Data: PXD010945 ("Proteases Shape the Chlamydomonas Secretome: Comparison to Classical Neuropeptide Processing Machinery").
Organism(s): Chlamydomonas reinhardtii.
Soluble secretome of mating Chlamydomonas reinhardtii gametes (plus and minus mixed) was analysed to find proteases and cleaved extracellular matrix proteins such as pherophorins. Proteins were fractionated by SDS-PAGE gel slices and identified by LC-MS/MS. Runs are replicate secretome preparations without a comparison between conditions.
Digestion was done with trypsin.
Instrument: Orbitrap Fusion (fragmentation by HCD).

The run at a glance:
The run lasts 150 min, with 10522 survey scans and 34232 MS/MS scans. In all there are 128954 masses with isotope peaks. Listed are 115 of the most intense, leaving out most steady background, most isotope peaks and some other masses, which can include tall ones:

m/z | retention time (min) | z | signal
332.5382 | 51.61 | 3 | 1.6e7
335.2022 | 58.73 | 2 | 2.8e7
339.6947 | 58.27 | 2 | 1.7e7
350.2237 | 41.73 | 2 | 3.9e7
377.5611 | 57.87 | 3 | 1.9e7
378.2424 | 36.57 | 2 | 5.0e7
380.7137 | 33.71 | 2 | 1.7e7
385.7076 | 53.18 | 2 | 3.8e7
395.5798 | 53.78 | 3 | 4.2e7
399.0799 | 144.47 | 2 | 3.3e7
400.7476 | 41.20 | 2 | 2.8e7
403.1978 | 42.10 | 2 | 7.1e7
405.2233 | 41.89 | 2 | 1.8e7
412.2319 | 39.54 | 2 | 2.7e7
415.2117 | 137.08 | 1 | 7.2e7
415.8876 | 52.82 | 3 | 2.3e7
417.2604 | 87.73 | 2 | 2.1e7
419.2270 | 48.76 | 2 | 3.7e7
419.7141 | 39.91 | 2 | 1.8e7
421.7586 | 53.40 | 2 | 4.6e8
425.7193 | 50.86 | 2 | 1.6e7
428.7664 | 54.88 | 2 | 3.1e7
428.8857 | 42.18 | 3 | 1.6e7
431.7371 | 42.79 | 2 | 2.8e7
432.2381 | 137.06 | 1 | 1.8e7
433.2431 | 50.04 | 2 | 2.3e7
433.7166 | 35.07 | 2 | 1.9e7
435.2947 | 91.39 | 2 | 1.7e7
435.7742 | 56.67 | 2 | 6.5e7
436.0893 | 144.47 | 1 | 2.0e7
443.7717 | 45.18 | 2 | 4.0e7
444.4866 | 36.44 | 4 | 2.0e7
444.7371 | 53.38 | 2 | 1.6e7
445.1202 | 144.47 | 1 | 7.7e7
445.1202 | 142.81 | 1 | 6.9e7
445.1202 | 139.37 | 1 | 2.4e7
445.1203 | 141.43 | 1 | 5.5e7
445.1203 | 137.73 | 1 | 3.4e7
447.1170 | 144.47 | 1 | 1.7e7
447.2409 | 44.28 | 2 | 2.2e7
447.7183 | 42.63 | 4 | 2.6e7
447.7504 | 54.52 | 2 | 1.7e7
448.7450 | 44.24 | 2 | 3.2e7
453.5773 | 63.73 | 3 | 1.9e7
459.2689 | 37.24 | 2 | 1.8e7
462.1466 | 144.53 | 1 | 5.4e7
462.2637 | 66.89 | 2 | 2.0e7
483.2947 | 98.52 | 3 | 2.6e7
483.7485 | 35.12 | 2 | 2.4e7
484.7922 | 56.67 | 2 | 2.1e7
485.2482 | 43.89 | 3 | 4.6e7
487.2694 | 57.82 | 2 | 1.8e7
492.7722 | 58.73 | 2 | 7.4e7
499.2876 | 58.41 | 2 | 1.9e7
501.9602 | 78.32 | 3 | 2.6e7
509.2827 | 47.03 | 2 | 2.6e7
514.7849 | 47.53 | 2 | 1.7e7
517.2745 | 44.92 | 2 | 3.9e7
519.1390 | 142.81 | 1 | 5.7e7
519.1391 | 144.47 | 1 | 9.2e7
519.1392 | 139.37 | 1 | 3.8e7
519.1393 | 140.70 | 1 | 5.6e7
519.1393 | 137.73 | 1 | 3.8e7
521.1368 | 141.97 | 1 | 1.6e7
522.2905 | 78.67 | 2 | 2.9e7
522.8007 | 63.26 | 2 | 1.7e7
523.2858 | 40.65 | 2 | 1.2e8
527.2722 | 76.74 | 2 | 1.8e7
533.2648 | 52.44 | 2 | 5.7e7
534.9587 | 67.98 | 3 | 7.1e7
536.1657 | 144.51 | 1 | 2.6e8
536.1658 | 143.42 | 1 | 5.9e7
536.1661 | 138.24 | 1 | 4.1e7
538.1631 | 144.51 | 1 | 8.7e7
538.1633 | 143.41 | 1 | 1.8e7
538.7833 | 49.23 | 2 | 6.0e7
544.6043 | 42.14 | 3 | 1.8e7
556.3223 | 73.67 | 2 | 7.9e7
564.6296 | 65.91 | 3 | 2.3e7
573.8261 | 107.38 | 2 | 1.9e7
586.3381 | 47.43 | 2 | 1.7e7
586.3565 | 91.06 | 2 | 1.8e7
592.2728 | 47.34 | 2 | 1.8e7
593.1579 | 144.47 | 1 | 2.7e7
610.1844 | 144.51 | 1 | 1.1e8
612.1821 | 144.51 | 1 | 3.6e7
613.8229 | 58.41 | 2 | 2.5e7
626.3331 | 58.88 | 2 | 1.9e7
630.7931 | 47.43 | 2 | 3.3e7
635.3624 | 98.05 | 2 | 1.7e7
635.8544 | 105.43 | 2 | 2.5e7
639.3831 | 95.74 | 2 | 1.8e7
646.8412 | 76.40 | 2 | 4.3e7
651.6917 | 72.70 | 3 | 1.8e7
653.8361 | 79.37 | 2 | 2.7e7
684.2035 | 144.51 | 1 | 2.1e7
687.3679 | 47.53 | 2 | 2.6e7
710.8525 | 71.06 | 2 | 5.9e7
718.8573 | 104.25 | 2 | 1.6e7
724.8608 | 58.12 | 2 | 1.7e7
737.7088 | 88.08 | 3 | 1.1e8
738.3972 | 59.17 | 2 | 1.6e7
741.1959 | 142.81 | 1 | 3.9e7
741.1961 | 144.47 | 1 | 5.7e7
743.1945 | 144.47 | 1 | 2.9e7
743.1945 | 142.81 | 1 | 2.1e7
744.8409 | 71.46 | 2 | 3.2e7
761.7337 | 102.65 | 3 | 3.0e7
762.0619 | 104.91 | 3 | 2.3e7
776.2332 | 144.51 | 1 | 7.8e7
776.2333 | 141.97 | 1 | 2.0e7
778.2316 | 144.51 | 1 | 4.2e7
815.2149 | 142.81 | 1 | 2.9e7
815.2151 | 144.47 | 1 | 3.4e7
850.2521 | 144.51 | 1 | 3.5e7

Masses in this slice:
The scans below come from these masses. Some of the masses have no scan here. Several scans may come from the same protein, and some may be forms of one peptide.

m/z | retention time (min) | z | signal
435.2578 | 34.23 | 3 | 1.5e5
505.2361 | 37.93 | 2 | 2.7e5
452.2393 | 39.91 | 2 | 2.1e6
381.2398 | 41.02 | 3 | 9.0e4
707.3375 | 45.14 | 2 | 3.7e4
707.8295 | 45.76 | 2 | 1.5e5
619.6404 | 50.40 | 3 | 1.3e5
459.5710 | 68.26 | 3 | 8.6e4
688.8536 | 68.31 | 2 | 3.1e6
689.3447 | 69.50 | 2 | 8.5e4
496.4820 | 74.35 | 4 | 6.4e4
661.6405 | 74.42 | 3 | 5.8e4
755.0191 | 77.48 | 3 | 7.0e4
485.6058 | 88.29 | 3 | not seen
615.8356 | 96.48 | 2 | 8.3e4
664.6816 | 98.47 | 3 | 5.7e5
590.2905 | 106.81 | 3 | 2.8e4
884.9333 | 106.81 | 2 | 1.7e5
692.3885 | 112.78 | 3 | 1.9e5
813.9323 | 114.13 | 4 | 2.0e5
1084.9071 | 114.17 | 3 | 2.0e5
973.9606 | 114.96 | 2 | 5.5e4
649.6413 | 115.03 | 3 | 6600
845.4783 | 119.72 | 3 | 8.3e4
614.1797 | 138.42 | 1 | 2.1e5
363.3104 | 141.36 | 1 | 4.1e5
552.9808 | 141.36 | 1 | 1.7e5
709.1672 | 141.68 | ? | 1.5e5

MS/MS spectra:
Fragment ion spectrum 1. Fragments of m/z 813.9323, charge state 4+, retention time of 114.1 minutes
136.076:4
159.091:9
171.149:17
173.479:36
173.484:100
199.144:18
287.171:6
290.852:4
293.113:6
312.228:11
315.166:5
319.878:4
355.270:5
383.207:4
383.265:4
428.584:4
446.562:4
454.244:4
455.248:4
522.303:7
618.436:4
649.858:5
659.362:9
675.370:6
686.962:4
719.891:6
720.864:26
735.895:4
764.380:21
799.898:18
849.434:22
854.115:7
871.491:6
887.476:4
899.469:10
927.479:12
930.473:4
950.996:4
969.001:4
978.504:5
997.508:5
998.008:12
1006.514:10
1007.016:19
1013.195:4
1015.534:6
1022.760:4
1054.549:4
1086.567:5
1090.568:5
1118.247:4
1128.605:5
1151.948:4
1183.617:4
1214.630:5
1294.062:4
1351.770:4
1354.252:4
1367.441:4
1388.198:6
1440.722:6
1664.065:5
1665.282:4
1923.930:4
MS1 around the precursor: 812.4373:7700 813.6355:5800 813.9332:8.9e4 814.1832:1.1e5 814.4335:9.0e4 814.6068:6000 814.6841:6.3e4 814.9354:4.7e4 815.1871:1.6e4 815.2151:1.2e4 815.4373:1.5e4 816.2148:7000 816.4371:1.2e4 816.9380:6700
Matched peaks: 522.303 [y4], 659.362 [y5], 887.476 [y7], 1015.534 [y8], 1086.567 [y9], 1214.630 [y10], 1440.722 [y12], 720.864 [y12(2+)], 764.380 [y13(2+)], 799.898 [y14(2+)], 849.434 [y15(2+)], 927.479 [y17(2+)], 1006.514 [y19(2+)], 199.144 [b2], 312.228 [b3], 383.265 [b4], 675.370 [b6], 871.491 [b8], 1128.605 [b10], 969.001 [y18-H2O(2+)], 998.008 [y19-NH3(2+)], 1054.549 [y20-NH3(2+)], 171.149 [a2], 355.270 [a4], 293.113 [YE internal], 315.166 [GTGV internal], 383.207 [PVW internal], 454.244 [PVWA internal], 136.076 [imm Y], 159.091 [imm W], 1007.016 [y19(2+) isotope]
What it could be:
- VVLAYEPVWAIGTGVVASPEQAQEVHAYLR, probability 0.99

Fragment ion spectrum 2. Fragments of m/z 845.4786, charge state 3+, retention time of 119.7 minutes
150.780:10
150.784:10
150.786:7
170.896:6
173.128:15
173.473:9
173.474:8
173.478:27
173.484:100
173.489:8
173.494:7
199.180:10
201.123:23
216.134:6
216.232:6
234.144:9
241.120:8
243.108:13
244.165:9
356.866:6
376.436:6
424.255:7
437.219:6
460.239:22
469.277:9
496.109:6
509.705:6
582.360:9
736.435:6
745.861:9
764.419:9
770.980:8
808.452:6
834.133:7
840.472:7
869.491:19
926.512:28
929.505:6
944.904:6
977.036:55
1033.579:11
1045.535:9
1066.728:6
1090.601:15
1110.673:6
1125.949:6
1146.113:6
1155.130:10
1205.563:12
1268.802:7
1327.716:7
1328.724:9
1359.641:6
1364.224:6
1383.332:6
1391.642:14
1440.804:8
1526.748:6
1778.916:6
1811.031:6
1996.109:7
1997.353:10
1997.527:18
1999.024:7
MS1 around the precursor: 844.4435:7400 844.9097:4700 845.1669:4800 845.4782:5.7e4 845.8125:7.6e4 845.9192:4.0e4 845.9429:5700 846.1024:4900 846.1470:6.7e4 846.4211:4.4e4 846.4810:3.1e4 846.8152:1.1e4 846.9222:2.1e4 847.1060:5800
Matched peaks: 234.144 [y2], 460.239 [y4], 929.505 [y8], 1327.716 [y12], 1440.804 [y13], 869.491 [y16(2+)], 926.512 [y18(2+)], 977.036 [y19(2+)], 1033.579 [y20(2+)], 1090.601 [y21(2+)], 469.277 [b4], 582.360 [b5], 216.134 [y2-H2O], 1146.113 [y22-NH3(2+)], 199.180 [a2], 1328.724 [y12 isotope]
What it could be:
- ILQNITGGPSIIGLLDVVRDPESK, probability 0.90

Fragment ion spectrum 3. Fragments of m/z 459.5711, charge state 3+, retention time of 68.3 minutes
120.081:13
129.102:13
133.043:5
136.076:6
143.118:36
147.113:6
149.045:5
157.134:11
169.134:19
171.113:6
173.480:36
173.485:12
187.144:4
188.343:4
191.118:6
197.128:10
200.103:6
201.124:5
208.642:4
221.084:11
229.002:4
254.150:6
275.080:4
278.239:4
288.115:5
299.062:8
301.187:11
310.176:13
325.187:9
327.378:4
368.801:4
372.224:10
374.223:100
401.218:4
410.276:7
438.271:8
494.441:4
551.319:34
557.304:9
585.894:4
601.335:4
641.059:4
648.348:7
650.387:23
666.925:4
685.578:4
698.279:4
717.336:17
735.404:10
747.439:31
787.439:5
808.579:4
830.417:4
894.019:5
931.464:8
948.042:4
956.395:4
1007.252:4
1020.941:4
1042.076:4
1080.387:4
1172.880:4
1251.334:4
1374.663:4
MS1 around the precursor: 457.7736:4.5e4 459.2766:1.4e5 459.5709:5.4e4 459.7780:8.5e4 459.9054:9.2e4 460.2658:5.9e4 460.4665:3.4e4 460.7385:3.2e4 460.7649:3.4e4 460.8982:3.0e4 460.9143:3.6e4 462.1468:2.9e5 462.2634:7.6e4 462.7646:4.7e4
Matched peaks: 147.113 [y1], 301.187 [y3], 372.224 [y4], 557.304 [y6], 717.336 [y7], 830.417 [y8], 931.464 [y9], 200.103 [b3], 129.102 [y1-H2O], 120.081 [imm F], 133.043 [imm C(cam)]
What it could be:
- GAAFVTIC[Carbamidomethyl]NAAGPK, probability 0.90

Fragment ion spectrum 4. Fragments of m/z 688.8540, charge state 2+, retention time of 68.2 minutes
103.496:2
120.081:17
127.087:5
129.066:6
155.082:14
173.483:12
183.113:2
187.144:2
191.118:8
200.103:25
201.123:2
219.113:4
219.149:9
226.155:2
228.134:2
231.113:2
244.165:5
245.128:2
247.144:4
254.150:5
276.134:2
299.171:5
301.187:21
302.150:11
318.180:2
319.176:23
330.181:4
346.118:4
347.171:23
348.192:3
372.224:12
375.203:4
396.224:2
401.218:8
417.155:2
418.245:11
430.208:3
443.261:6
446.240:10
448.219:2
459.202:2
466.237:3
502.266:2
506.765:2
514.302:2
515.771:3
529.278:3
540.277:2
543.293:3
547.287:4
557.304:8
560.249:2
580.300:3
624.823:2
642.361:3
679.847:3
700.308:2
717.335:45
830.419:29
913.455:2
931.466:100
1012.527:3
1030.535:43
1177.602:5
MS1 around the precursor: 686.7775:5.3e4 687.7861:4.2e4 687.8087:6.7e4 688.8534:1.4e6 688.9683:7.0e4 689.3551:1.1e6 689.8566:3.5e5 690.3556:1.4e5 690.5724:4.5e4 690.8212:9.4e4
The same neutral mass as scan 3, at another charge and at about the same time. The peaks in common include that scan's b3, y3, y4, y6, y7, y8 and y9.
Matched peaks: 244.165 [y2], 301.187 [y3], 372.224 [y4], 443.261 [y5], 557.304 [y6], 717.335 [y7], 830.419 [y8], 931.466 [y9], 466.237 [y9(2+)], 1030.535 [y10], 515.771 [y10(2+)], 1177.602 [y11], 624.823 [y12(2+)], 129.066 [b2], 200.103 [b3], 347.171 [b4], 446.240 [b5], 547.287 [b6], 226.155 [y2-H2O], 540.277 [y6-NH3], 700.308 [y7-NH3], 913.455 [y9-H2O], 1012.527 [y10-H2O], 506.765 [y10-H2O(2+)], 580.300 [y11-H2O(2+)], 529.278 [b6-H2O], 642.361 [b7-H2O], 319.176 [a4], 418.245 [a5], 679.847 [p-H2O(2+)], 127.087 [GP-CO internal], 155.082 [GP internal], 183.113 [VT-H2O internal], 191.118 [AF-CO internal], 201.123 [VT internal], 219.113 [AF internal], 219.149 [FV-CO internal], 247.144 [FV internal], 318.180 [AFV internal], 330.181 [FVT-H2O internal], 346.118 [C[Carbamidomethyl]NA internal], 348.192 [FVT internal], 417.155 [C[Carbamidomethyl]NAA internal], 459.202 [IC[Carbamidomethyl]NA internal], 120.081 [imm F]
What it could be:
- GAAFVTIC[Carbamidomethyl]NAAGPK, probability 0.99

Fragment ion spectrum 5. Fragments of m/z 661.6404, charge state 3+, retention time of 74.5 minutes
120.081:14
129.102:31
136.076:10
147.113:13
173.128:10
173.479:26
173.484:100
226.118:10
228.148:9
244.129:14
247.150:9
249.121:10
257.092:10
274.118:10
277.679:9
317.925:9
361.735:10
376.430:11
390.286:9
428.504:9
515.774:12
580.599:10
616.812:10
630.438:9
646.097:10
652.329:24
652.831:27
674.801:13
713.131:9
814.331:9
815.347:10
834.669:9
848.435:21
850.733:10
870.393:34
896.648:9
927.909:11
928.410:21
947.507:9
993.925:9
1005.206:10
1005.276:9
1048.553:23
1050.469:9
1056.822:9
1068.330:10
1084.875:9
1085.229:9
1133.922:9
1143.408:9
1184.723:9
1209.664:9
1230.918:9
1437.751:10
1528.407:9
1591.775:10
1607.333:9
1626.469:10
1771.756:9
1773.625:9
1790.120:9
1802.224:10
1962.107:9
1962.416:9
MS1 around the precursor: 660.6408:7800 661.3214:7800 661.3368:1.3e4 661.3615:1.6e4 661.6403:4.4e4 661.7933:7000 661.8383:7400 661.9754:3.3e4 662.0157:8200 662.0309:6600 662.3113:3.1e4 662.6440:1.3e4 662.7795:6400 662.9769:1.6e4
Matched peaks: 147.113 [y1], 674.801 [y11(2+)], 870.393 [y14(2+)], 580.599 [y14(3+)], 927.909 [y15(2+)], 244.129 [b2], 129.102 [y1-H2O], 226.118 [b2-H2O], 120.081 [imm F], 136.076 [imm Y], 928.410 [y15(2+) isotope]
What it could be:
- KDPFFC[Carbamidomethyl]GHDNYDQLVK, probability 0.90

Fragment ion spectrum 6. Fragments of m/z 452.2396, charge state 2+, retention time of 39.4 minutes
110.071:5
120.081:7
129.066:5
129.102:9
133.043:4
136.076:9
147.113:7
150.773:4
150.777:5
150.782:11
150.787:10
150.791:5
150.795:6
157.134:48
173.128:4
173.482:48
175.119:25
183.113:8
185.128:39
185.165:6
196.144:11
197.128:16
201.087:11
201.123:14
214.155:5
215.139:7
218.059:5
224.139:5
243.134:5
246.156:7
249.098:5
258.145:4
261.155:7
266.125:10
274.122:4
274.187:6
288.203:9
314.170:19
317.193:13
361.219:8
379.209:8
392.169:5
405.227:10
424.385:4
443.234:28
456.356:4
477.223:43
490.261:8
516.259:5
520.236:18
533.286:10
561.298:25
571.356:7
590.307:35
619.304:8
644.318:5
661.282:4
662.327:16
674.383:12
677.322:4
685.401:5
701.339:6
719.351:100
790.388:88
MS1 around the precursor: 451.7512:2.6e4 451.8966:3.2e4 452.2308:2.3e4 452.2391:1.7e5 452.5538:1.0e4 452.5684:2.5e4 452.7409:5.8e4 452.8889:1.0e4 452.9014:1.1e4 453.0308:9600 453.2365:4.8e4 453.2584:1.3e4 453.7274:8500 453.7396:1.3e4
Matched peaks: 175.119 [y1], 246.156 [y2], 317.193 [y3], 477.223 [y4], 590.307 [y5], 719.351 [y6], 790.388 [y7], 185.128 [b2], 314.170 [b3], 701.339 [y6-H2O], 157.134 [a2], 443.234 [p-H2O(2+)], 201.087 [AE internal], 215.139 [EL-CO internal], 243.134 [EL internal], 274.122 [LC[Carbamidomethyl] internal], 133.043 [imm C(cam)]
What it could be:
- IAELC[Carbamidomethyl]AAR, probability 0.99

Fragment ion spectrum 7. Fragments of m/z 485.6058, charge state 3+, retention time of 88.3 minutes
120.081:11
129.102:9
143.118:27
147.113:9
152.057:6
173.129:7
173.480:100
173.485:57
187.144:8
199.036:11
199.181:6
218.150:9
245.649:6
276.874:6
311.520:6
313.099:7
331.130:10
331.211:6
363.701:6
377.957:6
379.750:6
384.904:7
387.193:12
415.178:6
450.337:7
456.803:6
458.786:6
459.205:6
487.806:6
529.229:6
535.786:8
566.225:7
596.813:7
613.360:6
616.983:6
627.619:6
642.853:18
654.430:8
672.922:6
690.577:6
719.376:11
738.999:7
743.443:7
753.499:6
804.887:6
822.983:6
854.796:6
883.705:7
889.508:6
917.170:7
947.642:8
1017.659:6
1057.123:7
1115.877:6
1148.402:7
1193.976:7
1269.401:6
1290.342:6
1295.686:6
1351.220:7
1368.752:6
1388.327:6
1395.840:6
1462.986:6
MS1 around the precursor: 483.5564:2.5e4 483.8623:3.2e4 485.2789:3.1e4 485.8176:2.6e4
Matched peaks: 147.113 [y1], 218.150 [y2], 719.376 [y7], 535.786 [y10(2+)], 642.853 [y12(2+)], 129.102 [y1-H2O], 143.118 [a2]
What it could be:
- GLTLHTLGMAELAK, probability 0.90

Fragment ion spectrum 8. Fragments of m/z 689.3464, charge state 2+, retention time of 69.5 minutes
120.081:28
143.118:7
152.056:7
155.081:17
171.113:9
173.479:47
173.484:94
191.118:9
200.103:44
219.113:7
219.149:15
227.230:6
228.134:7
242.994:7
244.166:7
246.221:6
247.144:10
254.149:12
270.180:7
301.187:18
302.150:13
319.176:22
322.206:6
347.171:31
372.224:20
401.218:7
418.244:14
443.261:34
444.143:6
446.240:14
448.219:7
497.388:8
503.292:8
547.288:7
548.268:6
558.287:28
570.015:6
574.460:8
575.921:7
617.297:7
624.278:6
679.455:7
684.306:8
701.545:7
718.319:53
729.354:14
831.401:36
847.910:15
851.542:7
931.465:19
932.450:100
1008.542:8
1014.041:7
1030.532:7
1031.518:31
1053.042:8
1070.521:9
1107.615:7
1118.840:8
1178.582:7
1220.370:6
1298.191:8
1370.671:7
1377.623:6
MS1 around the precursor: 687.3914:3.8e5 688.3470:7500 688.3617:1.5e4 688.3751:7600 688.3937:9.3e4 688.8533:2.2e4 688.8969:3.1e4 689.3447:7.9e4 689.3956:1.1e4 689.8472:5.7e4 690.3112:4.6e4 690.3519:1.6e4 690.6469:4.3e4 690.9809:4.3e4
Relative to scan 4, this peptide measures about 0.98 Da heavier. Recurring here: that scan's b3, b4, b5, b6, y2, y3, y4 and y5. Moved by the same mass: scan 4's y6 to 558.287, y7 to 718.319, y8 to 831.401, y9 to 932.450, y10 to 1031.518.
Matched peaks: 244.166 [y2], 301.187 [y3], 372.224 [y4], 443.261 [y5], 558.287 [y6], 718.319 [y7], 831.401 [y8], 932.450 [y9], 1031.518 [y10], 1178.582 [y11], 200.103 [b3], 347.171 [b4], 446.240 [b5], 547.288 [b6], 319.176 [a4], 418.244 [a5], 155.081 [GP internal], 191.118 [AF-CO internal], 219.113 [AF internal], 219.149 [FV-CO internal], 247.144 [FV internal], 120.081 [imm F]
What it could be:
- GAAFVTIC[Carbamidomethyl]N[Deamidated]AAGPK, probability 0.99

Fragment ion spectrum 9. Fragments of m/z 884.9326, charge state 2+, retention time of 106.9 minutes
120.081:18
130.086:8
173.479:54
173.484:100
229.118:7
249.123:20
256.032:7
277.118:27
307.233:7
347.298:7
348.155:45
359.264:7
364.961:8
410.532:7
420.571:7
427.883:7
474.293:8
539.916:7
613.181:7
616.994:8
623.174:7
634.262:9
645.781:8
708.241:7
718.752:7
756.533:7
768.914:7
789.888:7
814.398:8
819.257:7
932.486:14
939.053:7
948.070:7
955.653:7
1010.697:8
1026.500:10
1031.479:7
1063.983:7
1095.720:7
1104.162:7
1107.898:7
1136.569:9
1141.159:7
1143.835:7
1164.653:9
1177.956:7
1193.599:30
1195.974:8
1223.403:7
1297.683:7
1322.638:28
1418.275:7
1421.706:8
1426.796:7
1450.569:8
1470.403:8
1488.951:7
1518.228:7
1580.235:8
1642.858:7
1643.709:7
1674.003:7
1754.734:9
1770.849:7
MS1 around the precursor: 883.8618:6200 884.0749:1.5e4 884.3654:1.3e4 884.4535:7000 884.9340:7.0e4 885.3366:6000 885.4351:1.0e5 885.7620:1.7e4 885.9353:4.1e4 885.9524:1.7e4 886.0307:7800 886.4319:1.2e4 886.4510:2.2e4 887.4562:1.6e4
Matched peaks: 359.264 [y3], 474.293 [y4], 932.486 [y8], 1136.569 [y10], 1193.599 [y11], 1322.638 [y12], 1421.706 [y13], 277.118 [b2], 348.155 [b3], 130.086 [y1-NH3], 249.123 [a2], 120.081 [imm F]
What it could be:
- FEAVEGGFNC[Carbamidomethyl]ALDLVK, probability 0.99

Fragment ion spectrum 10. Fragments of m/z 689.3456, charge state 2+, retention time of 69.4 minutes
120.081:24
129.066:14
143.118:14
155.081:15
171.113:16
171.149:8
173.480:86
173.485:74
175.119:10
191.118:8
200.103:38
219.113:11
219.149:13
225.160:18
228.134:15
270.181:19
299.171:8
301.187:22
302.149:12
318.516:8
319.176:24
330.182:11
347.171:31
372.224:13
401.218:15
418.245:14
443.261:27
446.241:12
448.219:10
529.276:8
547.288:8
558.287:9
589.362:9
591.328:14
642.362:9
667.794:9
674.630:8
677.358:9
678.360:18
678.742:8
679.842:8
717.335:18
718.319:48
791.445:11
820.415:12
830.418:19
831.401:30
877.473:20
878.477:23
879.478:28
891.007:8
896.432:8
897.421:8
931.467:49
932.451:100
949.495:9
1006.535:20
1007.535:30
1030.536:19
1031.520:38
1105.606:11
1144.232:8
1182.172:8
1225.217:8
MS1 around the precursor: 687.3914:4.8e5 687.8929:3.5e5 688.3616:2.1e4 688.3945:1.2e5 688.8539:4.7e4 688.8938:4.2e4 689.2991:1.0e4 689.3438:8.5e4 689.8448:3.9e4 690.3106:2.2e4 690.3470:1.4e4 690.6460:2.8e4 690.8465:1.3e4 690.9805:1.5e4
Same precursor as scan 8 and at about the same time. Recurring here: scan 8's y3, y4, y5, y6, y7, y8, y9 and y10.
Matched peaks: 301.187 [y3], 372.224 [y4], 443.261 [y5], 558.287 [y6], 718.319 [y7], 831.401 [y8], 932.451 [y9], 1031.520 [y10], 129.066 [b2], 200.103 [b3], 347.171 [b4], 446.241 [b5], 547.288 [b6], 529.276 [b6-H2O], 642.362 [b7-H2O], 319.176 [a4], 418.245 [a5], 120.081 [imm F]
What it could be:
- GAAFVTIC[Carbamidomethyl]N[Deamidated]AAGPK, probability 0.99

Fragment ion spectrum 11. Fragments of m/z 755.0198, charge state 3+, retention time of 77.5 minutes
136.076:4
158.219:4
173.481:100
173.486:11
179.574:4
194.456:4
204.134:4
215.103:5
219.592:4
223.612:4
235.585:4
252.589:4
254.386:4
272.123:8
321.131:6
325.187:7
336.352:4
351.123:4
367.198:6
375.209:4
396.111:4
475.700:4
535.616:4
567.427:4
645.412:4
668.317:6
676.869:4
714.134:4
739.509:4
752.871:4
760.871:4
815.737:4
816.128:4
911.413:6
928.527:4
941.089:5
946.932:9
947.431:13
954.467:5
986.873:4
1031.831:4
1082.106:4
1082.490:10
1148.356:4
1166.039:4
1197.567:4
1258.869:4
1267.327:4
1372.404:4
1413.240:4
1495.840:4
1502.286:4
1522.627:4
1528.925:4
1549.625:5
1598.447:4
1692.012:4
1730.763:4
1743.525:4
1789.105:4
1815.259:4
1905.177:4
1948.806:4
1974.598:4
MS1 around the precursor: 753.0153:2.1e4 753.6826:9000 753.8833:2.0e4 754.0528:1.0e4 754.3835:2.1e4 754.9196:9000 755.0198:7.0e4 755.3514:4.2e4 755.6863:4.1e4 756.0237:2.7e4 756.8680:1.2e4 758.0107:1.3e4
Matched peaks: 204.134 [y2], 367.198 [y3], 954.467 [y10], 1197.567 [y12], 752.871 [y15(2+)], 911.413 [y18(2+)], 946.932 [y19(2+)], 1082.490 [y22(2+)], 215.103 [b2], 272.123 [b3], 136.076 [imm Y], 947.431 [y19(2+) isotope]
What it could be:
- VN[Deamidated]GVASDDAVHGWGGPGGYVYGK, probability 0.90

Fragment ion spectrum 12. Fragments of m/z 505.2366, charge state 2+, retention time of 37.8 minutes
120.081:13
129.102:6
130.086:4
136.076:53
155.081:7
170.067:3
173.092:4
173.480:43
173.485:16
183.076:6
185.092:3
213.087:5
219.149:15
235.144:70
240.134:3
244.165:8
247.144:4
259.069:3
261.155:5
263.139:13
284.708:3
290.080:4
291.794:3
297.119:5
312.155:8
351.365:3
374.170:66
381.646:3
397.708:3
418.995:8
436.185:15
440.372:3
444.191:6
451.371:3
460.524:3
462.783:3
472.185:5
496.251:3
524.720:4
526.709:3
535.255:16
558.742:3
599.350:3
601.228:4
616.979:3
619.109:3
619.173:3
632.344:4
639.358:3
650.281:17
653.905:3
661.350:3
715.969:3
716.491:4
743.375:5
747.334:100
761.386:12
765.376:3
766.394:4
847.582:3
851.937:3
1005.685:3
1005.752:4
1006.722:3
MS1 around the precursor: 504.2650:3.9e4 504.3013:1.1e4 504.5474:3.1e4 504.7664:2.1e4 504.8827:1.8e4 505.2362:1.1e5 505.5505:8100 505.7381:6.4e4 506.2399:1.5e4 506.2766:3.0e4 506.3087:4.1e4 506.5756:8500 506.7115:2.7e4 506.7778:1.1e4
Matched peaks: 436.185 [y3], 535.255 [y4], 650.281 [y5], 747.334 [y6], 374.170 [y6(2+)], 263.139 [b2], 129.102 [y1-H2O], 130.086 [y1-NH3], 235.144 [a2], 185.092 [PD-CO internal], 213.087 [PD internal], 290.080 [C[Carbamidomethyl]E internal], 312.155 [PDV internal], 472.185 [PDVC[Carbamidomethyl] internal], 601.228 [PDVC[Carbamidomethyl]E internal], 136.076 [imm Y]
What it could be:
- VYPDVC[Carbamidomethyl]EK, probability 0.99

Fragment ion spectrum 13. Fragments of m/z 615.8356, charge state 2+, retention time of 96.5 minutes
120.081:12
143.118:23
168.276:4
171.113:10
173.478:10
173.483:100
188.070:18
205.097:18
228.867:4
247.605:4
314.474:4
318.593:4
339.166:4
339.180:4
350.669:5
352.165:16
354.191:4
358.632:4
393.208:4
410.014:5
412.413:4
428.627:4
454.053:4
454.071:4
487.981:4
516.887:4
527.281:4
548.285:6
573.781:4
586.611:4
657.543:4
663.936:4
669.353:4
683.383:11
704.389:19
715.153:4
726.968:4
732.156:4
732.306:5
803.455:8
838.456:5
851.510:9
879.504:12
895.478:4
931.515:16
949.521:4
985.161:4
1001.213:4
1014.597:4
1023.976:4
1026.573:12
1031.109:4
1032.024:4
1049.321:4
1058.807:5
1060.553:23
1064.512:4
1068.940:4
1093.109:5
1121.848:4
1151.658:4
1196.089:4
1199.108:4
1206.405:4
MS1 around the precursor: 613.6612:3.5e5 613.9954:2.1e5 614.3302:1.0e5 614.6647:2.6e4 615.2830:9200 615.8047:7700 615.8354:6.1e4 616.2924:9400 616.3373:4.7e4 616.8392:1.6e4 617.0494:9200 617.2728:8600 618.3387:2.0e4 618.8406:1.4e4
Matched peaks: 205.097 [y1], 352.165 [y2], 548.285 [y4], 704.389 [y5], 803.455 [y6], 931.515 [y7], 1060.553 [y8], 171.113 [b2], 527.281 [b5], 683.383 [b6], 879.504 [b8], 1026.573 [b9], 143.118 [a2], 851.510 [a8], 120.081 [imm F]
What it could be:
- AVEQVRPVFW, probability 0.99

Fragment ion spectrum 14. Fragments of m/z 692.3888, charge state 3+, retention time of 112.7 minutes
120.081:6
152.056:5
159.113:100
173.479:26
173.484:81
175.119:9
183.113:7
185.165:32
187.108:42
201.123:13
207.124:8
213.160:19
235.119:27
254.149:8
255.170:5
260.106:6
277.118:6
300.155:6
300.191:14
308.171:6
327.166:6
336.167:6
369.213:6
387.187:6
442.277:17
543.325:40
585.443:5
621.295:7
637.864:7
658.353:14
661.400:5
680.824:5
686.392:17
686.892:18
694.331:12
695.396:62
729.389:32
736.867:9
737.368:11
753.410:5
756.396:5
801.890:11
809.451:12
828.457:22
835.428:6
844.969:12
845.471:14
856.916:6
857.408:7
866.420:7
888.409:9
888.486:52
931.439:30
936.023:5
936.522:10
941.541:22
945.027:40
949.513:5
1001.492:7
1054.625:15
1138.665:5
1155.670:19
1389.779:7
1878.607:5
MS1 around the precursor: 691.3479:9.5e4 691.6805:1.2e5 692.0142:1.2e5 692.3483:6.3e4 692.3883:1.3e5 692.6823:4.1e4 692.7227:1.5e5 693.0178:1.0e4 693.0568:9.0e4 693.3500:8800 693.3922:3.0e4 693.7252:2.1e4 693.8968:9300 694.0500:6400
Matched peaks: 175.119 [y1], 442.277 [y4], 543.325 [y5], 658.353 [y6], 729.389 [y7], 828.457 [y8], 941.541 [y9], 1054.625 [y10], 1155.670 [y11], 1389.779 [y13], 695.396 [y13(2+)], 809.451 [y15(2+)], 844.969 [y16(2+)], 888.486 [y17(2+)], 945.027 [y18(2+)], 187.108 [b2], 300.191 [b3], 637.864 [y12-H2O(2+)], 936.023 [y18-H2O(2+)], 936.522 [y18-NH3(2+)], 369.213 [b4-H2O], 159.113 [a2], 183.113 [LS-H2O internal], 185.165 [VL-CO internal], 201.123 [LS internal], 207.124 [PH-CO internal], 213.160 [VL internal], 235.119 [PH internal], 300.155 [ALD internal], 336.167 [PHT internal], 387.187 [SALD internal], 661.400 [PHTLLV internal], 845.471 [y16(2+) isotope]
What it could be:
- SVLSALDPHTLLVADTPLGR, probability 0.99

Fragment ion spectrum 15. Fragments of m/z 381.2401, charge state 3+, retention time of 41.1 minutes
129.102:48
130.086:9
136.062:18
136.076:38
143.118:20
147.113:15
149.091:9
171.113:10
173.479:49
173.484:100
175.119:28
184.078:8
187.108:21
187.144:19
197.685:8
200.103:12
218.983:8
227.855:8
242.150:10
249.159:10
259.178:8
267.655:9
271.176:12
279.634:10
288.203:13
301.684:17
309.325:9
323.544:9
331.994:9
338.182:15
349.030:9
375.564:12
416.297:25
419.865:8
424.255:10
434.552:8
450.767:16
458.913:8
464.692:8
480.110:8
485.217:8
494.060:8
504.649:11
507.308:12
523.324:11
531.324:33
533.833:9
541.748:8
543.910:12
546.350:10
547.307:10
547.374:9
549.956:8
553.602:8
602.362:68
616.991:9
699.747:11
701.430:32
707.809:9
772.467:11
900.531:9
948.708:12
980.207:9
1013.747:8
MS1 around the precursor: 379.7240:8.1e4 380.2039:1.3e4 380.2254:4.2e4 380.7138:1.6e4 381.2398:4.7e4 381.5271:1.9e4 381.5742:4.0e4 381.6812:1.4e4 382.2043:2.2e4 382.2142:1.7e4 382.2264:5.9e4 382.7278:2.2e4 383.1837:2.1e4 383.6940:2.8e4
Matched peaks: 175.119 [y1], 288.203 [y2], 416.297 [y3], 531.324 [y4], 602.362 [y5], 301.684 [y5(2+)], 701.430 [y6], 772.467 [y7], 900.531 [y9], 450.767 [y9(2+)], 507.308 [y10(2+)], 271.176 [y2-NH3], 424.255 [b5-NH3], 523.324 [b6-NH3], 375.564 [p-NH3(3+)], 200.103 [GAA internal], 242.150 [LGA internal]
What it could be:
- KLGAAVADKLR, probability 0.99

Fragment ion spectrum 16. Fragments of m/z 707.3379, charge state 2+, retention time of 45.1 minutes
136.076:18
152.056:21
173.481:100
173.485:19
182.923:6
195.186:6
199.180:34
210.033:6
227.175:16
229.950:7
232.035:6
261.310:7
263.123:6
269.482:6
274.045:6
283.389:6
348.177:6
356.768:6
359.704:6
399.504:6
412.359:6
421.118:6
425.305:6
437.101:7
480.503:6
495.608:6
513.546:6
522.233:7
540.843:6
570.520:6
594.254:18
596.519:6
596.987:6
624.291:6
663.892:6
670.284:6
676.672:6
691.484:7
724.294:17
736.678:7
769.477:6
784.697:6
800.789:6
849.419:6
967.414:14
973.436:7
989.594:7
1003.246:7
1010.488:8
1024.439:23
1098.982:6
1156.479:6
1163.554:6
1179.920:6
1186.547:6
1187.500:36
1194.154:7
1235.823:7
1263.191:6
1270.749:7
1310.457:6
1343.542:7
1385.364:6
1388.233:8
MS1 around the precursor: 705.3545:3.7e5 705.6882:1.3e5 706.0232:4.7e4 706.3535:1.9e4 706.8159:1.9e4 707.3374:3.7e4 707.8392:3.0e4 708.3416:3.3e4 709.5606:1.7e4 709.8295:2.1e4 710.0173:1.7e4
Matched peaks: 522.233 [y4], 724.294 [y6], 967.414 [y9], 1024.439 [y10], 1187.500 [y11], 594.254 [y11(2+)], 227.175 [b2], 199.180 [a2], 136.076 [imm Y]
What it could be:
- IIYGGSVSDTNC[Carbamidomethyl]K, probability 0.90

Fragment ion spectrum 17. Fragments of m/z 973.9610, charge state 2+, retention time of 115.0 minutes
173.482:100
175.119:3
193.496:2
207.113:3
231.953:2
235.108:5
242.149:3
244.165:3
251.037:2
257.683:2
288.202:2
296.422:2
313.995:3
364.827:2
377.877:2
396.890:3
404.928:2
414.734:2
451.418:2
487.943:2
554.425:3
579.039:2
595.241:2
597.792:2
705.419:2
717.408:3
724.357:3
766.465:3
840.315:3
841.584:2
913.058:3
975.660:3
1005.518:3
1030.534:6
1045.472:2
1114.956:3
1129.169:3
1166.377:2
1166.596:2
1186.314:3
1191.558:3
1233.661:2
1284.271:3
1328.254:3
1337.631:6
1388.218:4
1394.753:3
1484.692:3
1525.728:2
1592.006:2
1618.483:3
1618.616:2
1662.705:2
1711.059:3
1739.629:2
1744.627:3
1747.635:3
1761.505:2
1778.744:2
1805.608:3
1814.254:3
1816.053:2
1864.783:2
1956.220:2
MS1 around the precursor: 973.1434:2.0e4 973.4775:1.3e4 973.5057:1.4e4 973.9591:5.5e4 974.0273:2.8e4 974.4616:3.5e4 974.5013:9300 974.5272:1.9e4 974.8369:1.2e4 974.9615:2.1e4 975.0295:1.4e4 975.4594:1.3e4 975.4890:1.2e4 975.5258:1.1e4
Matched peaks: 175.119 [y1], 288.202 [y2], 717.408 [y6], 1030.534 [y9], 1337.631 [y11], 1484.692 [y12], 235.108 [b2], 207.113 [a2]
What it could be:
- AYVEFFC[Carbamidomethyl]SPEAWATLR, probability 0.90

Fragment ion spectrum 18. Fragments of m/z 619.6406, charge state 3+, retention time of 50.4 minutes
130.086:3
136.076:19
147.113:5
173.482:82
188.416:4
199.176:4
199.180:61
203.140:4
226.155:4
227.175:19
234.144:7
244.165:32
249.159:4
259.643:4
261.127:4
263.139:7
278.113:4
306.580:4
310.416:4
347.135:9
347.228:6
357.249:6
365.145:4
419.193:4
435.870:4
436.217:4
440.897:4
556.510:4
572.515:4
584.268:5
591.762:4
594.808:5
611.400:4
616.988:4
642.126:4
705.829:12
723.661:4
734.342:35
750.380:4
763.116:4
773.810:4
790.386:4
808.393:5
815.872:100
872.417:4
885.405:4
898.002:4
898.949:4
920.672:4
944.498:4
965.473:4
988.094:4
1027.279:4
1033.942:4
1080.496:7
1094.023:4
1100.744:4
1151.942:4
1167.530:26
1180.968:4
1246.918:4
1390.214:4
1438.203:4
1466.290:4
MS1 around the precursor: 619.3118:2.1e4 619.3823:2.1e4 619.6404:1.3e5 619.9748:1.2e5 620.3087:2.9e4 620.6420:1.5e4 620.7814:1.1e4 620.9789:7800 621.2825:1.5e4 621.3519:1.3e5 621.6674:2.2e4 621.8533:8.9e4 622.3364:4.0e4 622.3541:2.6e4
Against scan 16, the neutral mass is about 443.24 Da heavier. Shared peaks include scan 16's b2. Moved by the same mass, divided by the ion's charge: scan 16's y4 to 965.473 (y8 here), y6 to 1167.530 (y10 here), y11(2+) to 815.872 (y15(2+) here).
Matched peaks: 147.113 [y1], 234.144 [y2], 347.228 [y3], 750.380 [y6], 965.473 [y8], 1080.496 [y9], 1167.530 [y10], 584.268 [y10(2+)], 705.829 [y13(2+)], 734.342 [y14(2+)], 815.872 [y15(2+)], 872.417 [y16(2+)], 227.175 [b2], 130.086 [y1-NH3], 199.180 [a2], 278.113 [YGG internal], 365.145 [YGGS internal], 136.076 [imm Y]
What it could be:
- IIYGGSVSDTNC[Carbamidomethyl]KDLSK, probability 0.99

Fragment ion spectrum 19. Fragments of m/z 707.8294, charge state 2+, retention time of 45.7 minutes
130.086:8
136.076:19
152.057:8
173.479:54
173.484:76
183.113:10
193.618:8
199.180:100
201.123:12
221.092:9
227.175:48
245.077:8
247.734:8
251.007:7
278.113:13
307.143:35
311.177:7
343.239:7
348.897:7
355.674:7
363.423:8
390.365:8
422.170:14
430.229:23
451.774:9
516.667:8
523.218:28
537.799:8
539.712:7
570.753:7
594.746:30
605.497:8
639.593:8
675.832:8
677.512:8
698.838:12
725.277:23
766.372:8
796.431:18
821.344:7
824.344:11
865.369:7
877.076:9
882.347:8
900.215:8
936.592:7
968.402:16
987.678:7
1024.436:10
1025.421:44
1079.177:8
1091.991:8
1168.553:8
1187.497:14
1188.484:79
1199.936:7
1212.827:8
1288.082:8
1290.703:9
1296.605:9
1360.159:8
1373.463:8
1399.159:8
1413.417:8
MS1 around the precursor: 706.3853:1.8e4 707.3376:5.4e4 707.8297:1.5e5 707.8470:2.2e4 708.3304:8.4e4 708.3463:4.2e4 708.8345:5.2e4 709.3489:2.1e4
Relative to scan 16, the neutral mass is about 0.98 Da heavier. Shared peaks include scan 16's b2. Shifted by that mass: that scan's y4 to 523.218, y6 to 725.277, y9 to 968.402, y10 to 1025.421, y11 to 1188.484.
Matched peaks: 307.143 [y2], 422.170 [y3], 523.218 [y4], 725.277 [y6], 824.344 [y7], 968.402 [y9], 1025.421 [y10], 1188.484 [y11], 594.746 [y11(2+)], 227.175 [b2], 130.086 [y1-NH3], 199.180 [a2], 221.092 [YG internal], 278.113 [YGG internal], 136.076 [imm Y]
What it could be:
- IIYGGSVSDTN[Deamidated]C[Carbamidomethyl]K, probability 0.99

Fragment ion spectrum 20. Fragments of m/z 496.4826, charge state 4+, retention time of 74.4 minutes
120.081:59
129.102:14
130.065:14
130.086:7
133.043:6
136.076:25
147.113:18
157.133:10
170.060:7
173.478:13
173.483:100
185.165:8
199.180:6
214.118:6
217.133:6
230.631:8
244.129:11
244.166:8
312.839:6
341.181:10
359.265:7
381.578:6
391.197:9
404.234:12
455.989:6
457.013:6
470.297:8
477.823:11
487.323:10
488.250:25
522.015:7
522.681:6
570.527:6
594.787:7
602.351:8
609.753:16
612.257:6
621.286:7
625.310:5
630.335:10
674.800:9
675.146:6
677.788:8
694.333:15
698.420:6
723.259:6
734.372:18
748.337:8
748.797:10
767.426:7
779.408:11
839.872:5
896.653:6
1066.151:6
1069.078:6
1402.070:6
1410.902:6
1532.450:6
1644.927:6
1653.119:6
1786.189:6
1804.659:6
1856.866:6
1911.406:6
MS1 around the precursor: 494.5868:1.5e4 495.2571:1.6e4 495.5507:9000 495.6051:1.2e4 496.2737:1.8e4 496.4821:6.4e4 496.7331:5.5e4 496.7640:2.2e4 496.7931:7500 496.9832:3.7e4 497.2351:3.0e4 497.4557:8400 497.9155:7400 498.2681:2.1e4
Same neutral mass as scan 5, at another charge and at about the same time. Shared peaks include that scan's b2, y1 and y11(2+).
Matched peaks: 147.113 [y1], 359.265 [y3], 487.323 [y4], 244.166 [y4(2+)], 602.351 [y5], 594.787 [y10(2+)], 674.800 [y11(2+)], 748.337 [y12(2+)], 244.129 [b2], 341.181 [b3], 488.250 [b4], 609.753 [b10(2+)], 748.797 [b12(2+)], 129.102 [y1-H2O], 130.086 [y1-NH3], 470.297 [y4-NH3], 120.081 [imm F], 133.043 [imm C(cam)], 136.076 [imm Y]
What it could be:
- KDPFFC[Carbamidomethyl]GHDNYDQLVK, probability 0.99

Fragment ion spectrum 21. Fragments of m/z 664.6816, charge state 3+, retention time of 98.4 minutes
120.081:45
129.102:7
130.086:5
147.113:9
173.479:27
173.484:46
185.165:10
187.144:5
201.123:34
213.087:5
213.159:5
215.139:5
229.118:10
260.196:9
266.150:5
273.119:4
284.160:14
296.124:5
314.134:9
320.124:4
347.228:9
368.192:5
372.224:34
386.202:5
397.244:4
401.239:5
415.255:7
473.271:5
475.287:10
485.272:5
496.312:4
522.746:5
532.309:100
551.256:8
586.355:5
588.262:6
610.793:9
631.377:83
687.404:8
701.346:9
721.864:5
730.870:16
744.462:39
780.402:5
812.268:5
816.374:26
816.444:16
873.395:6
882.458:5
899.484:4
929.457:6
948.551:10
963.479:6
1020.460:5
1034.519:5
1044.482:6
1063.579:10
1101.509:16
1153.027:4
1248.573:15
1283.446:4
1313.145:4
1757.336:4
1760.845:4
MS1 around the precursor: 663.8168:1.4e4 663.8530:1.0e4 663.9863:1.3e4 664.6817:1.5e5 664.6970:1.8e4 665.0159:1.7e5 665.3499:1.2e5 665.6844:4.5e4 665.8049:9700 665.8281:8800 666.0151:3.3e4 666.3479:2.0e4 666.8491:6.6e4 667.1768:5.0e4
Matched peaks: 147.113 [y1], 260.196 [y2], 347.228 [y3], 475.287 [y5], 532.309 [y6], 631.377 [y7], 744.462 [y8], 948.551 [y10], 1063.579 [y11], 882.458 [y17(2+)], 229.118 [b2], 701.346 [b6], 816.374 [b7], 929.457 [b8], 1044.482 [b9], 522.746 [b9(2+)], 1101.509 [b10], 551.256 [b10(2+)], 1248.573 [b11], 730.870 [b13(2+)], 129.102 [y1-H2O], 130.086 [y1-NH3], 401.239 [y4-NH3], 721.864 [b13-H2O(2+)], 201.123 [a2], 185.165 [LV-CO internal], 213.159 [LV internal], 273.119 [GGAS internal], 320.124 [DGF internal], 368.192 [KQE-H2O internal], 386.202 [KQE internal], 120.081 [imm F]
What it could be:
- DLSKQEDIDGFLVGGASLK, probability 0.99

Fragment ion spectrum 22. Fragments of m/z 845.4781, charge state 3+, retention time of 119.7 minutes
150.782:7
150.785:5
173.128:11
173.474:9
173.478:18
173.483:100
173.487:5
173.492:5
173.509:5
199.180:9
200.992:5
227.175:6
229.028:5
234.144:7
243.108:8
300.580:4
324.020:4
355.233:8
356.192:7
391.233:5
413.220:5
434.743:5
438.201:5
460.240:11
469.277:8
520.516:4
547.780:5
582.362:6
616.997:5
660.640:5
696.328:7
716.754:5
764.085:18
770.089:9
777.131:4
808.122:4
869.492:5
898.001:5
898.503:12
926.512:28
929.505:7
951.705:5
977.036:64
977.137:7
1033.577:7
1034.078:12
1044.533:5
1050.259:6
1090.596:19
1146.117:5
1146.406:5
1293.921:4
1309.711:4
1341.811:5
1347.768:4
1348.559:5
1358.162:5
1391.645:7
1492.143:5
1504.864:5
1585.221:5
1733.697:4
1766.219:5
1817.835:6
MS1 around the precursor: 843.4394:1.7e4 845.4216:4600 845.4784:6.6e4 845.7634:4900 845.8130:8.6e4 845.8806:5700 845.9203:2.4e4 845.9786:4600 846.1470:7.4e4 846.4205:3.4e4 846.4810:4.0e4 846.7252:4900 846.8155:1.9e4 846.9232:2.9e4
The same precursor as scan 2 and at about the same time. Shared peaks include that scan's y2, y4, y8, y16(2+), y18(2+), y19(2+), y20(2+) and y21(2+).
Matched peaks: 234.144 [y2], 460.240 [y4], 929.505 [y8], 1044.533 [y9], 869.492 [y16(2+)], 898.001 [y17(2+)], 926.512 [y18(2+)], 977.036 [y19(2+)], 1033.577 [y20(2+)], 1090.596 [y21(2+)], 770.089 [y22(3+)], 227.175 [b2], 355.233 [b3], 469.277 [b4], 582.362 [b5], 1309.711 [y12-H2O], 1146.117 [y22-NH3(2+)], 199.180 [a2], 356.192 [LQN internal], 1034.078 [y20(2+) isotope]
What it could be:
- ILQNITGGPSIIGLLDVVRDPESK, probability 0.90

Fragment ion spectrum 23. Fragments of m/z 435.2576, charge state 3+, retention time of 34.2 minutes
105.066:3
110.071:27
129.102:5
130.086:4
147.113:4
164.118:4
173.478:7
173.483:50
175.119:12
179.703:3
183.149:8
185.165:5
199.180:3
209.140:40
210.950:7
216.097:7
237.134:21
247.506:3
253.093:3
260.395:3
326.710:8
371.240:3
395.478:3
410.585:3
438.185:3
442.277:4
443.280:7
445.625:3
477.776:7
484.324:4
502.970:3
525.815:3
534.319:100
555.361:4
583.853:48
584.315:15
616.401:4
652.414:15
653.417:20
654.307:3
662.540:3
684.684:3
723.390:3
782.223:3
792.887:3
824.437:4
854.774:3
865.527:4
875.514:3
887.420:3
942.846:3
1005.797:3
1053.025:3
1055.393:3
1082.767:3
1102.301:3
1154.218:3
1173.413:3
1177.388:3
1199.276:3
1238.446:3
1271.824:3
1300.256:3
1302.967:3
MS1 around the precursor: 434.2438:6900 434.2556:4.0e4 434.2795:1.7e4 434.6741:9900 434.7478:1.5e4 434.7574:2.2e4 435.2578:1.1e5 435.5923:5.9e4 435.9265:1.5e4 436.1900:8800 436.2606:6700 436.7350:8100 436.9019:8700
Matched peaks: 175.119 [y1], 584.315 [y6], 477.776 [y9(2+)], 534.319 [y10(2+)], 583.853 [y11(2+)], 237.134 [b2], 723.390 [y7-NH3], 824.437 [y8-NH3], 209.140 [a2], 371.240 [ITR internal], 484.324 [IITR internal], 110.071 [imm H]
What it could be:
- HVIITRPGAPSR, probability 0.90

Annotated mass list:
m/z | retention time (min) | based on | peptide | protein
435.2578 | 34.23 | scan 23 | HVIITRPGAPSR | Uncharacterized protein (A0A2K3D6H0)
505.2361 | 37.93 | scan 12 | VYPDVC[Carbamidomethyl]EK | non-specific serine/threonine protein kinase (A0A2K3CXV1)
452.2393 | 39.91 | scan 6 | IAELC[Carbamidomethyl]AAR | Uncharacterized protein (A0A2K3D6H0)
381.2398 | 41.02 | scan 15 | KLGAAVADKLR | TIM
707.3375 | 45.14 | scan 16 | IIYGGSVSDTNC[Carbamidomethyl]K | TIM
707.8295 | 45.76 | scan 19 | IIYGGSVSDTN[Deamidated]C[Carbamidomethyl]K | TIM
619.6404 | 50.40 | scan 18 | IIYGGSVSDTNC[Carbamidomethyl]KDLSK | TIM
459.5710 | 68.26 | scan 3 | GAAFVTIC[Carbamidomethyl]NAAGPK | TIM
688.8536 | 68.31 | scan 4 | GAAFVTIC[Carbamidomethyl]NAAGPK | TIM
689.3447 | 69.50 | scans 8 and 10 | GAAFVTIC[Carbamidomethyl]N[Deamidated]AAGPK | TIM
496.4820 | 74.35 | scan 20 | KDPFFC[Carbamidomethyl]GHDNYDQLVK | non-specific serine/threonine protein kinase (A0A2K3CXV1)
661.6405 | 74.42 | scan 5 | KDPFFC[Carbamidomethyl]GHDNYDQLVK | non-specific serine/threonine protein kinase (A0A2K3CXV1)
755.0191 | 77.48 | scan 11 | VN[Deamidated]GVASDDAVHGWGGPGGYVYGK | methylenetetrahydrofolate reductase (NADH) (A0A2K3DA10)
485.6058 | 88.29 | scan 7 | GLTLHTLGMAELAK | Uncharacterized protein (A0A2K3D6H0)
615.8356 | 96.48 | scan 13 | AVEQVRPVFW | methylenetetrahydrofolate reductase (NADH) (A0A2K3DA10)
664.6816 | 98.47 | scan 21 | DLSKQEDIDGFLVGGASLK | TIM
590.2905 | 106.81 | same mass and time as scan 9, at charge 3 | FEAVEGGFNC[Carbamidomethyl]ALDLVK | methylenetetrahydrofolate reductase (NADH) (A0A2K3DA10)
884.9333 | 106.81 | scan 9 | FEAVEGGFNC[Carbamidomethyl]ALDLVK | methylenetetrahydrofolate reductase (NADH) (A0A2K3DA10)
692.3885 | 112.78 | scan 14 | SVLSALDPHTLLVADTPLGR | Uncharacterized protein (A0A2K3D6H0)
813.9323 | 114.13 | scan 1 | VVLAYEPVWAIGTGVVASPEQAQEVHAYLR | TIM
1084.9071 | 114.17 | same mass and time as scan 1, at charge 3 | VVLAYEPVWAIGTGVVASPEQAQEVHAYLR | TIM
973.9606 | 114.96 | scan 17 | AYVEFFC[Carbamidomethyl]SPEAWATLR | methylenetetrahydrofolate reductase (NADH) (A0A2K3DA10)
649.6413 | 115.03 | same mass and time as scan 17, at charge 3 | AYVEFFC[Carbamidomethyl]SPEAWATLR | methylenetetrahydrofolate reductase (NADH) (A0A2K3DA10)
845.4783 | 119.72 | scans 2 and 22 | ILQNITGGPSIIGLLDVVRDPESK | non-specific serine/threonine protein kinase (A0A2K3CXV1)
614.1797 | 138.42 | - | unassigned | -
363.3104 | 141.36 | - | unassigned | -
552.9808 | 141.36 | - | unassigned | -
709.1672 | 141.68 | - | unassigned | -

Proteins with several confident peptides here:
- Scans 1, 3, 4, 8, 10, 15, 16, 18, 19 and 21: 6 peptides of Chloroplast triosephosphate isomerase (TIM, Q5S7Y5). These scans cover residues 188-217 and 223-279 of its 282 residues.
- Scans 2, 5, 12, 20 and 22: 3 peptides of non-specific serine/threonine protein kinase (CHLRE_14g619166v5, A0A2K3CXV1). These scans cover residues 21-28, 94-117 and 202-217 of its 322 residues.
- Scans 6, 7, 14 and 23: 4 peptides of Uncharacterized protein (CHLRE_12g547150v5, A0A2K3D6H0). These scans cover residues 36-47, 139-158 and 228-249 of its 278 residues.
- Scans 9, 11, 13 and 17: 4 peptides of methylenetetrahydrofolate reductase (NADH) (CHLRE_10g433600v5, A0A2K3DA10). These scans cover residues 121-136, 325-334 and 452-490 of its 600 residues.